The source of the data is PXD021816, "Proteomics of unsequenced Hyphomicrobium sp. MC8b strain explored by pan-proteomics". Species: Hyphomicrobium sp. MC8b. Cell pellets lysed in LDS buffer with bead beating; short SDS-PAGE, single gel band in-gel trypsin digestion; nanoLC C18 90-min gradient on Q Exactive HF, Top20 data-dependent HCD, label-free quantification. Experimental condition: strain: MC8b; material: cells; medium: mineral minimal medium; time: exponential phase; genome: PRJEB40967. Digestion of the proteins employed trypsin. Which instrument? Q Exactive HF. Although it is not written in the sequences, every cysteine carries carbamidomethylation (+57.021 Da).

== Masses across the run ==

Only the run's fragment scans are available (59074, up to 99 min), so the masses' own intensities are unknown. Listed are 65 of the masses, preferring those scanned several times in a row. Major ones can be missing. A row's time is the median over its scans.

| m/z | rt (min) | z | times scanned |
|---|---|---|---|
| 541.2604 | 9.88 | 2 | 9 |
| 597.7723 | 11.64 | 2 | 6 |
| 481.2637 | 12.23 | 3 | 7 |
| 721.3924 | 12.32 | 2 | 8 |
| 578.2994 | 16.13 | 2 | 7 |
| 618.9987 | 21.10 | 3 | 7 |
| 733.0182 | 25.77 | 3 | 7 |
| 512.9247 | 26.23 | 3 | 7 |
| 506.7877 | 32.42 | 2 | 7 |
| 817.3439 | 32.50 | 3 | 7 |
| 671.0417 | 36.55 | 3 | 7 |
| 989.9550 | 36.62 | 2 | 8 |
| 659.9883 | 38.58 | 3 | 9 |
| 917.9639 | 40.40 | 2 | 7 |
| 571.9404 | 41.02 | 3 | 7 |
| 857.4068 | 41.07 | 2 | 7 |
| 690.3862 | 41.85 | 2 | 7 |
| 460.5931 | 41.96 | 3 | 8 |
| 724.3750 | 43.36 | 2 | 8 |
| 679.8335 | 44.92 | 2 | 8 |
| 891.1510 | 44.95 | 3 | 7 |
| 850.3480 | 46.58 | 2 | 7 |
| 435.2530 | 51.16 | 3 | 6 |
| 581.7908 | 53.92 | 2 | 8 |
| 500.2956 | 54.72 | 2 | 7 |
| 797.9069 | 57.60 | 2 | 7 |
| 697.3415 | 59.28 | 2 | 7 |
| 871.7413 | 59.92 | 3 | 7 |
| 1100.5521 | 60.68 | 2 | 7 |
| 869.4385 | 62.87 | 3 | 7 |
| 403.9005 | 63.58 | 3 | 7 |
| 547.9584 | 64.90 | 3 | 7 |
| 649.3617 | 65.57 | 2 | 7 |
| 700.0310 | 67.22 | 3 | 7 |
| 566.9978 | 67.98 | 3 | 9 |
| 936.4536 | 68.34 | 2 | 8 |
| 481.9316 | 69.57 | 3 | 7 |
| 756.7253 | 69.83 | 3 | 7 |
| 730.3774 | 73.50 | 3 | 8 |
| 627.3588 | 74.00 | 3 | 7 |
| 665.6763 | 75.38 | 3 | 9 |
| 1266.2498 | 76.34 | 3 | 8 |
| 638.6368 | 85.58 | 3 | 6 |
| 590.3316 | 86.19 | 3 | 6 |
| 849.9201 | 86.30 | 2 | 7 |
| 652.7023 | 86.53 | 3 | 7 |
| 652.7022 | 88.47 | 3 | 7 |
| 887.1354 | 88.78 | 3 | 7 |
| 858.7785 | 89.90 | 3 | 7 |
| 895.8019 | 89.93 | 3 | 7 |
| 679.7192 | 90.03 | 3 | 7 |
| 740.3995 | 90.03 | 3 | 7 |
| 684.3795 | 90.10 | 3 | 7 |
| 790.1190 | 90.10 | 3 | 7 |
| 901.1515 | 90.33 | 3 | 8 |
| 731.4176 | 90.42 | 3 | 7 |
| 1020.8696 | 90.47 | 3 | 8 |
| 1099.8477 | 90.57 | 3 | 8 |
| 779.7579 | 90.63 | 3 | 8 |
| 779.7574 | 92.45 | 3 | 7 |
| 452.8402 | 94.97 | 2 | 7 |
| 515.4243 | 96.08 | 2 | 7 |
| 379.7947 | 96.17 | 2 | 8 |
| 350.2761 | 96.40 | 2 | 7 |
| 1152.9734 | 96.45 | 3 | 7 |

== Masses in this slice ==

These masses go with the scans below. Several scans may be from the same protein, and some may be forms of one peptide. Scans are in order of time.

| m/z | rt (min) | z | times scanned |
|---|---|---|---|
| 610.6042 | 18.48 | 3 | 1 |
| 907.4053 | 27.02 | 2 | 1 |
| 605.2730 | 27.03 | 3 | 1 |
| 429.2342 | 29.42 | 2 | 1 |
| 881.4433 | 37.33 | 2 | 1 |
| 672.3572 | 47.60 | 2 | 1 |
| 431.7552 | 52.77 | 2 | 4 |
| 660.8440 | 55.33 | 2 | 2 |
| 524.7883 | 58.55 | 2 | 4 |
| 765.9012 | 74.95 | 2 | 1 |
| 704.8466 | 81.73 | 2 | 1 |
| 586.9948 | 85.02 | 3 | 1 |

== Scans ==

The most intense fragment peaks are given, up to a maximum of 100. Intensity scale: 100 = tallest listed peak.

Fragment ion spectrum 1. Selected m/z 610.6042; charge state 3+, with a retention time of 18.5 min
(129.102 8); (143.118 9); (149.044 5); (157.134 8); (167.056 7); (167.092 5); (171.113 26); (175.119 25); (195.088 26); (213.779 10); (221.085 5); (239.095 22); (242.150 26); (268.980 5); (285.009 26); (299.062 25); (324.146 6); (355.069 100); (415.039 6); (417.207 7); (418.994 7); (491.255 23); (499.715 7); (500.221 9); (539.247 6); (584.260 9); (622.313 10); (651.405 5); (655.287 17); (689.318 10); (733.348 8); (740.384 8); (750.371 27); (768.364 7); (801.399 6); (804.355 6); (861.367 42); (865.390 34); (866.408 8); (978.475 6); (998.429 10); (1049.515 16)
Proposed sequence: HGFNAGALHGDM(+15.99)DQTSR
Confidence: 90%
Matched peaks:
a2 167.09
y1 175.12
b2 195.09
internal-GAL 242.15
b3-18 324.15
y4 491.26
b11(2+) 539.25
b6 584.26
b7 655.29
y6-64 689.32
a8 740.38
b8-18 750.37
b8 768.36
y8-64 861.37
y9-64 998.43

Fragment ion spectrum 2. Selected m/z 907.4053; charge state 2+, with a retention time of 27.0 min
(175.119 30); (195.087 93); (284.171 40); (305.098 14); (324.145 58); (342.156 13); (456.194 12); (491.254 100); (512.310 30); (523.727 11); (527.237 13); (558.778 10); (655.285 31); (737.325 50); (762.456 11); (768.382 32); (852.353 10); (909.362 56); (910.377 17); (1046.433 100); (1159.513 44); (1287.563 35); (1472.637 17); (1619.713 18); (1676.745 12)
Against scan 1, this peptide measures about 15.99 Da lighter. Shared peaks include that scan's b2, b7, y1 and y4.
Proposed sequence: HGFNAGALHGDMDQTSR
Confidence: 99%
Matched peaks:
y1 175.12
b2 195.09
b3-18 324.15
b3 342.16
b4 456.19
y4 491.25
y9(2+) 523.73
b5 527.24
b7 655.29
y6 737.33
b8 768.38
y7 852.35
y8 909.36
y9 1046.43
y10 1159.51
y12 1287.56
y14 1472.64
y15 1619.71
y16 1676.75

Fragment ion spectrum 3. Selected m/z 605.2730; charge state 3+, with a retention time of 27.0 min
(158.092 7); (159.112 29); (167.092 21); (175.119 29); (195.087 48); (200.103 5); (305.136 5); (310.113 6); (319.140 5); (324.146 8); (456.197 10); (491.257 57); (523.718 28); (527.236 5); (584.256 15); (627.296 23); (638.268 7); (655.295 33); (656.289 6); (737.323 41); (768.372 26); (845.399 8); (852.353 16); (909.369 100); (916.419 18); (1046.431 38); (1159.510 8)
Same neutral mass as scan 2, at another charge and at about the same time. Recurring here: scan 2's y1, y4, y6, y7, y8, y9, y9(2+) and y10.
Proposed sequence: HGFNAGALHGDMDQTSR
Confidence: 99%
Matched peaks:
y1-17 158.09
a2 167.09
y1 175.12
b2 195.09
internal-AGA 200.10
internal-HGD 310.11
internal-GFN 319.14
b3-18 324.15
b4 456.20
y4 491.26
y9(2+) 523.72
b5 527.24
b6 584.26
a7 627.30
b7-17 638.27
b7 655.30
y6 737.32
b8 768.37
y7 852.35
y8 909.37
y9 1046.43
y10 1159.51

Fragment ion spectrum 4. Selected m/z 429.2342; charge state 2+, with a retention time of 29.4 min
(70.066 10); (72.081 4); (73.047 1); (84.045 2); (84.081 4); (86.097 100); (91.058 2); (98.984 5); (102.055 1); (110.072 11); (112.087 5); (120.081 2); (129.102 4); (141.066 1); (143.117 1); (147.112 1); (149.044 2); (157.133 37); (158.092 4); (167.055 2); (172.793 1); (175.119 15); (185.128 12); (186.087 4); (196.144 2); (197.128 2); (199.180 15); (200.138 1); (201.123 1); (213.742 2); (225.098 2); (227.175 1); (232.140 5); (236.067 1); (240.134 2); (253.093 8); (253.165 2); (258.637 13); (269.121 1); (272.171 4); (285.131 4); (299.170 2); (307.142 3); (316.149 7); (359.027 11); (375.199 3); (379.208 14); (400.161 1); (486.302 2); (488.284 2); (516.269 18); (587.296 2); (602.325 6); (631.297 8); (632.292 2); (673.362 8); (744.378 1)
Proposed sequence: LLDHFGR
Confidence: 99%
Matched peaks:
L/I immonium 86.10
H immonium 110.07
R-17 immonium 112.09
F immonium 120.08
y1-17 158.09
y1 175.12
a2 199.18
internal-DH-28 225.10
b2 227.18
y2 232.14
b4(2+) 240.13
internal-DH 253.09
y4(2+) 258.64
y5-18(2+) 307.14
y5(2+) 316.15
y3 379.21
internal-DHF 400.16
y4 516.27
y5 631.30
y6 744.38

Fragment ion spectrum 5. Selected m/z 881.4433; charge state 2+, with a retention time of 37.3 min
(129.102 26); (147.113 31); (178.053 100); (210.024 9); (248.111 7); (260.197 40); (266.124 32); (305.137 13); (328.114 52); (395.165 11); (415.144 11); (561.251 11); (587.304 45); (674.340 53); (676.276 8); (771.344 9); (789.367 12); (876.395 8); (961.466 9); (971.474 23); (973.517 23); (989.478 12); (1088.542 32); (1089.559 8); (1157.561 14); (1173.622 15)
Proposed sequence: AGHEGHSISLVSPDDLK
Confidence: 99%
Matched peaks:
y1-18 129.10
y1 147.11
b3-18 248.11
y2 260.20
b3 266.12
internal-PDD 328.11
b4 395.17
internal-SPDD 415.14
y5 587.30
y6 674.34
b7 676.28
b8-18 771.34
b8 789.37
b9 876.40
b10-18 971.47
y9 973.52
b10 989.48
b11 1088.54
b12-18 1157.56
y11 1173.62

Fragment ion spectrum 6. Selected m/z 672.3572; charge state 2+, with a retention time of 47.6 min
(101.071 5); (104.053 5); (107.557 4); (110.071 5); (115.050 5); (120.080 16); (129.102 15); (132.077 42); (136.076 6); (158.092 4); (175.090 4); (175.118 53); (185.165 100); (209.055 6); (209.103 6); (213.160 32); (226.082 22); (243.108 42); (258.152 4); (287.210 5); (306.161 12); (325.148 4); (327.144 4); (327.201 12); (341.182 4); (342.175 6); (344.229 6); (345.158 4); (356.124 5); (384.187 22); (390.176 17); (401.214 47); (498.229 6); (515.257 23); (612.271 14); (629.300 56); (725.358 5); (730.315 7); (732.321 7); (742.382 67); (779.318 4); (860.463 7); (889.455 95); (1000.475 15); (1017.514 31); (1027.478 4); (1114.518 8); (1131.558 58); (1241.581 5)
Proposed sequence: LVNQFLNNPER
Confidence: 99%
Matched peaks:
Q immonium 101.07
F immonium 120.08
y1-17 158.09
y1 175.12
a2 185.17
b2 213.16
internal-NQ 243.11
b3 327.20
internal-VNQ 342.18
y3-17 384.19
internal-NQF 390.18
y3 401.21
y4-17 498.23
y4 515.26
y5-17 612.27
y5 629.30
y6-17 725.36
y6 742.38
y7 889.46
y8-17 1000.48
y8 1017.51
y9-17 1114.52
y9 1131.56

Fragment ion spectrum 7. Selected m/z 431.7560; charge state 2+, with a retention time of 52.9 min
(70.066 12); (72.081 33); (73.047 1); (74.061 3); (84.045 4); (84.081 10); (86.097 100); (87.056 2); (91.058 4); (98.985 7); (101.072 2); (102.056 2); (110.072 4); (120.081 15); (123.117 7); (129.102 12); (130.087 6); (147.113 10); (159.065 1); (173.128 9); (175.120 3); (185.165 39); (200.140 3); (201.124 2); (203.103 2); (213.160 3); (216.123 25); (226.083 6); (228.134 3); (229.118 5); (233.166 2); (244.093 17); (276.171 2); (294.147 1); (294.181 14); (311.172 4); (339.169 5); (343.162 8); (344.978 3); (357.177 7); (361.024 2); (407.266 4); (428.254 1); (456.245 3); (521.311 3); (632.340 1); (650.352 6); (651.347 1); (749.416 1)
Proposed sequence: LVDQFLK
Confidence: 35%
Not ruled out: LVDQLFK, probability 5%
The order of two neighbouring residues is in doubt.
Matched peaks (top candidate):
V immonium 72.08
Q-17 immonium 84.05
K-17 immonium 84.08
L/I immonium 86.10
Q immonium 101.07
F immonium 120.08
y1-18 129.10
y1-17 130.09
y1 147.11
a2 185.17
b2 213.16
internal-DQ 244.09
internal-VDQ 343.16
y3 407.27
a4 428.25
b4 456.25
y5-18 632.34
y5 650.35
y6 749.42

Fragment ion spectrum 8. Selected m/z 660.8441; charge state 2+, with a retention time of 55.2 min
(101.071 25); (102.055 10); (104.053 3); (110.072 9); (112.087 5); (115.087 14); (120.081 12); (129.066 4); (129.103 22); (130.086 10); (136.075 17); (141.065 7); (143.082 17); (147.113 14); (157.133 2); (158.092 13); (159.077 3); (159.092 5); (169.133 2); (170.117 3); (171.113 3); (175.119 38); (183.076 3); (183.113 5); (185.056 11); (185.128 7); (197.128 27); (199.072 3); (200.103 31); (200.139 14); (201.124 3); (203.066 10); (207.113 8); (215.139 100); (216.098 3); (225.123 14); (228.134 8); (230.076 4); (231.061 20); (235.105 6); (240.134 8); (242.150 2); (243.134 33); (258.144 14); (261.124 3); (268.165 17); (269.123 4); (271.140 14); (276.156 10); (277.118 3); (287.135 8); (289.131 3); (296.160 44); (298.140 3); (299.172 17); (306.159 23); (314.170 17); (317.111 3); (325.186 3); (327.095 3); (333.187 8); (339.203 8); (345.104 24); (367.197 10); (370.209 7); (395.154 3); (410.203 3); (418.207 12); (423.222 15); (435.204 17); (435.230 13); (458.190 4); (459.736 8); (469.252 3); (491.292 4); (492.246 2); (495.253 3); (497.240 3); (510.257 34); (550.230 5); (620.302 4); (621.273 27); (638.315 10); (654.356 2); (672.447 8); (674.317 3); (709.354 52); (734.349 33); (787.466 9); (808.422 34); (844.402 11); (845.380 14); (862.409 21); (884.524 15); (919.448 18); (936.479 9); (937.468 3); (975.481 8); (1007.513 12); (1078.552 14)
Proposed sequence: ELAAQVAQSFEK
Confidence: 99%
Matched peaks:
Q immonium 101.07
a1 102.06
internal-AA-28 115.09
F immonium 120.08
y1-18 129.10
y1-17 130.09
internal-AA 143.08
y1 147.11
internal-LA-28 157.13
internal-VA 171.11
internal-LA 185.13
internal-AQ 200.10
internal-QV-28 200.14
a2 215.14
internal-QS 216.10
b2-18 225.12
internal-QV 228.13
b2 243.13
y2-18 258.14
internal-AQS-18 269.12
internal-AAQ 271.14
y2 276.16
internal-FE 277.12
internal-AQS 287.14
b3-18 296.16
internal-AQV 299.17
b3 314.17
b4-18 367.20
internal-AAQV 370.21
y3 423.22
y8-18(2+) 459.74
y4-18 492.25
b5-18 495.25
y4 510.26
y5-18 620.30
y5 638.32
y6 709.35
y7 808.42
y8-17 919.45
y8 936.48
y9 1007.51
y10 1078.55

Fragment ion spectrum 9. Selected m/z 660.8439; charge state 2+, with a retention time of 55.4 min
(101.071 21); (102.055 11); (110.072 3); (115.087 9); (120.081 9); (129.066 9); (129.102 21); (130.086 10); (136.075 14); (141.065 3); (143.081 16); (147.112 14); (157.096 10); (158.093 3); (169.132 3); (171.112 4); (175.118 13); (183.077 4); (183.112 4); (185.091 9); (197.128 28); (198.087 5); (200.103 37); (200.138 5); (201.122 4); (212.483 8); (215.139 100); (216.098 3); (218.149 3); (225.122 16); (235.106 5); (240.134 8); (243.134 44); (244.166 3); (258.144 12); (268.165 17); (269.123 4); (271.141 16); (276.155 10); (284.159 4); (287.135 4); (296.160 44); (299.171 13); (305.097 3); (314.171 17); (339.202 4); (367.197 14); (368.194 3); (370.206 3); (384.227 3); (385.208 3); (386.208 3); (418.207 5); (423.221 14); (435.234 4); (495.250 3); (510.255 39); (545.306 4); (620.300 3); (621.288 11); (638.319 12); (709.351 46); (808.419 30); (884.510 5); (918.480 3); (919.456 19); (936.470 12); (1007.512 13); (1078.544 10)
The same precursor as scan 8 and at about the same time. The peaks in common include scan 8's y3, y4, y5, y6, y7, y8, y9 and y10.
Proposed sequence: ELAAQVAQSFEK
Confidence: 99%
Matched peaks:
Q immonium 101.07
a1 102.06
internal-AA-28 115.09
F immonium 120.08
y1-18 129.10
y1-17 130.09
internal-AA 143.08
y1 147.11
internal-VA 171.11
internal-QS-18 198.09
internal-AQ 200.10
a2 215.14
internal-QS 216.10
b2-18 225.12
internal-SF 235.11
b2 243.13
y2-18 258.14
internal-AQS-18 269.12
internal-AAQ 271.14
y2 276.16
internal-AQS 287.14
b3-18 296.16
internal-AQV 299.17
b3 314.17
b4-18 367.20
internal-AAQV 370.21
b4 385.21
y3 423.22
b5-18 495.25
y4 510.26
y5-18 620.30
y5-17 621.29
y5 638.32
y6 709.35
y7 808.42
y8-17 919.46
y8 936.47
y9 1007.51
y10 1078.54

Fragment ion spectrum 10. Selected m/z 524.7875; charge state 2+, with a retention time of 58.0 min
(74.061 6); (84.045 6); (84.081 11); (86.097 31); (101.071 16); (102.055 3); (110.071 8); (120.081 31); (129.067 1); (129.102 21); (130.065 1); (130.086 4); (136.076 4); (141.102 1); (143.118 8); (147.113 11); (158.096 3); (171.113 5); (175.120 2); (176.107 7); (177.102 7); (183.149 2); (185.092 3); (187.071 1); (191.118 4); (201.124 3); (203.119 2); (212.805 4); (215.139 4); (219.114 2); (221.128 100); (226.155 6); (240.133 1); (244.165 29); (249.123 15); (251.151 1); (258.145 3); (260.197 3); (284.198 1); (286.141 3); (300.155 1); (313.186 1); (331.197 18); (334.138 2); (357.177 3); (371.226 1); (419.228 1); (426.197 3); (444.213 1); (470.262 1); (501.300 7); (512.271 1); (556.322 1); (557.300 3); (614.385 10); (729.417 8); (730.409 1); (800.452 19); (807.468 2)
Proposed sequence: TFADLGLSPK
Confidence: 99%
Matched peaks:
a1 74.06
K-17 immonium 84.08
L/I immonium 86.10
F immonium 120.08
y1-18 129.10
y1-17 130.09
internal-LG-28 143.12
y1 147.11
internal-LG 171.11
internal-SP 185.09
internal-AD 187.07
internal-FA-28 191.12
internal-LS 201.12
internal-FA 219.11
a2 221.13
y2-18 226.16
internal-GLS-18 240.13
y2 244.17
b2 249.12
y5(2+) 251.15
internal-GLS 258.15
internal-LGL 284.20
internal-DLG 286.14
internal-ADL 300.16
y3-18 313.19
y3 331.20
internal-FAD 334.14
internal-ADLG 357.18
internal-LGLS 371.23
y5 501.30
y6 614.39
y7 729.42
y8 800.45

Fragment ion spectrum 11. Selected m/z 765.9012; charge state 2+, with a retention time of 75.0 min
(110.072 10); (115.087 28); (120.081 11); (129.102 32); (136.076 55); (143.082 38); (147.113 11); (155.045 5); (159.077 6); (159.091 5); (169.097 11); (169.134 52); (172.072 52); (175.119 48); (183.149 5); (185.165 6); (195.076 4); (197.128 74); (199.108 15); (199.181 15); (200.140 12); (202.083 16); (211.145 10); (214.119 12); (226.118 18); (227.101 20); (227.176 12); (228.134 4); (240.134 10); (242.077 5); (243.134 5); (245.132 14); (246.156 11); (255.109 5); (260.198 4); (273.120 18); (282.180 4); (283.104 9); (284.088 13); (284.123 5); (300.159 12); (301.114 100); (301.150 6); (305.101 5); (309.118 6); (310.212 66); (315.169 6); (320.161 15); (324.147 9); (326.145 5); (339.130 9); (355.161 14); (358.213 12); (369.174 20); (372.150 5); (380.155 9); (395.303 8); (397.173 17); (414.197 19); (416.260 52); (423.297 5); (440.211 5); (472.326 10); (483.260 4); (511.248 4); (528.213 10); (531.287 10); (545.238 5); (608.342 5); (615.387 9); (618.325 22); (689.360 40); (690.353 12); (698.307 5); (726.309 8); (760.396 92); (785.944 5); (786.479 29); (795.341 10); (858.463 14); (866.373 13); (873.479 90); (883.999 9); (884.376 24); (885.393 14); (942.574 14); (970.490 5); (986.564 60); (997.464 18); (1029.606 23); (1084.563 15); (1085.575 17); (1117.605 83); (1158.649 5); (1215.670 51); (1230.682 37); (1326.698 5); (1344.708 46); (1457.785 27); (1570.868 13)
Proposed sequence: NGEIMLLAASDVAAR
Confidence: 99%
Matched peaks:
internal-AA-28 115.09
internal-AA 143.08
b2-17 155.05
internal-AS 159.08
b2 172.07
y1 175.12
internal-LL-28 199.18
internal-LL 227.18
internal-EI 243.13
internal-IM 245.13
y2 246.16
a3 273.12
b3-18 283.10
b3-17 284.09
b3 301.11
internal-IML 358.21
b4-17 397.17
b4 414.20
y4 416.26
b5-17 528.21
y5 531.29
b5 545.24
y6 618.33
y7 689.36
y8 760.40
y9 873.48
y10 986.56
y11 1117.61
y12 1230.68

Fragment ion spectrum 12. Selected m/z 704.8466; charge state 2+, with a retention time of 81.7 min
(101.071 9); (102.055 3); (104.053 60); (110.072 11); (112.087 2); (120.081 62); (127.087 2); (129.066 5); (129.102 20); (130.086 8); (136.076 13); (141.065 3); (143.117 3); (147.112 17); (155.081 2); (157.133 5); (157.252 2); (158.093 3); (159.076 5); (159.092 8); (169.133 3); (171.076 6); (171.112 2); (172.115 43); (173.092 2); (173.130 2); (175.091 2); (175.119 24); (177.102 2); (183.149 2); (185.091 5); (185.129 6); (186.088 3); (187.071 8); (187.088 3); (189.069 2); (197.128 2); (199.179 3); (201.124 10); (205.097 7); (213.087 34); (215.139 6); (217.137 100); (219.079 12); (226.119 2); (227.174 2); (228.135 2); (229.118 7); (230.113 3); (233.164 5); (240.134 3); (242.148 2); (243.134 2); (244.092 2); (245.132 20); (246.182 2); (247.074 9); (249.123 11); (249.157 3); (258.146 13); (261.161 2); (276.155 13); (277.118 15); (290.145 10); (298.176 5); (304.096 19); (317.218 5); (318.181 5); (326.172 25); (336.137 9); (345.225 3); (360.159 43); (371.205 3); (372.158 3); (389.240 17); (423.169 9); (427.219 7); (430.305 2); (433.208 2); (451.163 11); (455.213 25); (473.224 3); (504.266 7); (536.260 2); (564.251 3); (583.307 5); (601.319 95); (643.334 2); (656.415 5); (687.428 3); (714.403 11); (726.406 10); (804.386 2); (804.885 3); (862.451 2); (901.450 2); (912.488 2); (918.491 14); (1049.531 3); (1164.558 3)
Proposed sequence: MLDMGFIPDIEK
Confidence: 99%
Matched peaks:
E immonium 102.06
M immonium 104.05
F immonium 120.08
y1-18 129.10
y1-17 130.09
y1 147.11
internal-GF-28 177.10
internal-PD-28 185.09
internal-MG 189.07
internal-LD-28 201.12
internal-GF 205.10
internal-PD 213.09
internal-IE-28 215.14
a2 217.14
internal-DM-28 219.08
internal-LD 229.12
internal-FI-28 233.16
internal-IE 243.13
b2 245.13
internal-DM 247.07
y2-18 258.15
internal-FI 261.16
y2 276.16
internal-DMG 304.10
internal-GFI 318.18
internal-IPD 326.17
internal-MGF 336.14
b3 360.16
y3 389.24
internal-DMGF 451.16
internal-PDIE 455.21
y4 504.27
y5-18 583.31
y5 601.32
y6 714.40
y8 918.49
y9 1049.53
y10 1164.56

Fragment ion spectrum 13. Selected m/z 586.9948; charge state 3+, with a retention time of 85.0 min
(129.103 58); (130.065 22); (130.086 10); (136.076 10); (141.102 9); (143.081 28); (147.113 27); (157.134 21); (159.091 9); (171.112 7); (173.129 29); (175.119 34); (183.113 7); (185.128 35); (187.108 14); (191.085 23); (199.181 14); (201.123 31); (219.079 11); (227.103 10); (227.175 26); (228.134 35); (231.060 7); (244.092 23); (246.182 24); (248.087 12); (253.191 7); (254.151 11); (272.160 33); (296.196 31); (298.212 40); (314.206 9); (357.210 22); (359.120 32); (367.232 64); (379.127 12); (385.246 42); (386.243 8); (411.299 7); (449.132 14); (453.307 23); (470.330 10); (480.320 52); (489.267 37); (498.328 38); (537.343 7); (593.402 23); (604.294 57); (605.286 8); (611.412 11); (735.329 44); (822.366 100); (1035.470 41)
Proposed sequence: LSLALLIGGVSMDDQVK
Confidence: 99%
Matched peaks:
y1-18 129.10
y1-17 130.09
y1 147.11
internal-LA-28 157.13
internal-IG 171.11
a2 173.13
b2-18 183.11
internal-LA 185.13
internal-VS 187.11
internal-SM-28 191.09
internal-LL-28 199.18
b2 201.12
internal-SM 219.08
internal-LL 227.18
internal-QV 228.13
internal-DD 231.06
internal-DQ 244.09
y2 246.18
internal-SLA-18 254.15
internal-SLA 272.16
b3-18 296.20
internal-LAL 298.21
b3 314.21
y3-17 357.21
internal-DDQ 359.12
b4-18 367.23
b4 385.25
internal-LALL 411.30
internal-SMDD 449.13
a5 470.33
b5-18 480.32
y4 489.27
b5 498.33
b6-18 593.40
y5 604.29
b6 611.41
y6 735.33
y7 822.37
y10 1035.47

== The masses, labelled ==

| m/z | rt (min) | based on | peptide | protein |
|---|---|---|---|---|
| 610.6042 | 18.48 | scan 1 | HGFNAGALHGDM(+15.99)DQTSR | DEAD-box ATP-dependent RNA helicase RhpA (N0BE01) |
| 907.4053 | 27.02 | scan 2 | HGFNAGALHGDMDQTSR | DEAD-box ATP-dependent RNA helicase RhpA (N0BE01) |
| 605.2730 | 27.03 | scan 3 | HGFNAGALHGDMDQTSR | DEAD-box ATP-dependent RNA helicase RhpA (N0BE01) |
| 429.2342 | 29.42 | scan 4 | LLDHFGR | DEAD-box ATP-dependent RNA helicase RhpA (N0BE01) |
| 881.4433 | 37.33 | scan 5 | AGHEGHSISLVSPDDLK | a variant or close relative of DEAD-box ATP-dependent RNA helicase RhpA (N0BE01) |
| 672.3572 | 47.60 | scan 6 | LVNQFLNNPER | a variant or close relative of DEAD-box ATP-dependent RNA helicase RhpA (N0BE01) |
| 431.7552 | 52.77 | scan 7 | LVDQFLK (only a guess) | DEAD-box ATP-dependent RNA helicase RhpA (N0BE01), if the peptide is right |
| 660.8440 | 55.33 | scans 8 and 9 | ELAAQVAQSFEK | DEAD-box ATP-dependent RNA helicase RhpA (N0BE01) |
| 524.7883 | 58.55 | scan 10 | TFADLGLSPK | DEAD-box ATP-dependent RNA helicase RhpA (N0BE01) |
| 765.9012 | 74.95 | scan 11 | NGEIMLLAASDVAAR | DEAD-box ATP-dependent RNA helicase RhpA (N0BE01) |
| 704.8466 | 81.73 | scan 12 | MLDMGFIPDIEK | DEAD-box ATP-dependent RNA helicase RhpA (N0BE01) |
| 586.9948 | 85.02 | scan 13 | LSLALLIGGVSMDDQVK | DEAD-box ATP-dependent RNA helicase RhpA (N0BE01) |

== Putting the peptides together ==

- Scans 1, 2, 3, 4, 5, 6, 8, 9, 10, 11, 12 and 13: 9 peptides of DEAD-box ATP-dependent RNA helicase RhpA (HYPDE_35323, N0BE01, Hyphomicrobium denitrificans) or of its close relatives. Scan 7 may belong here too.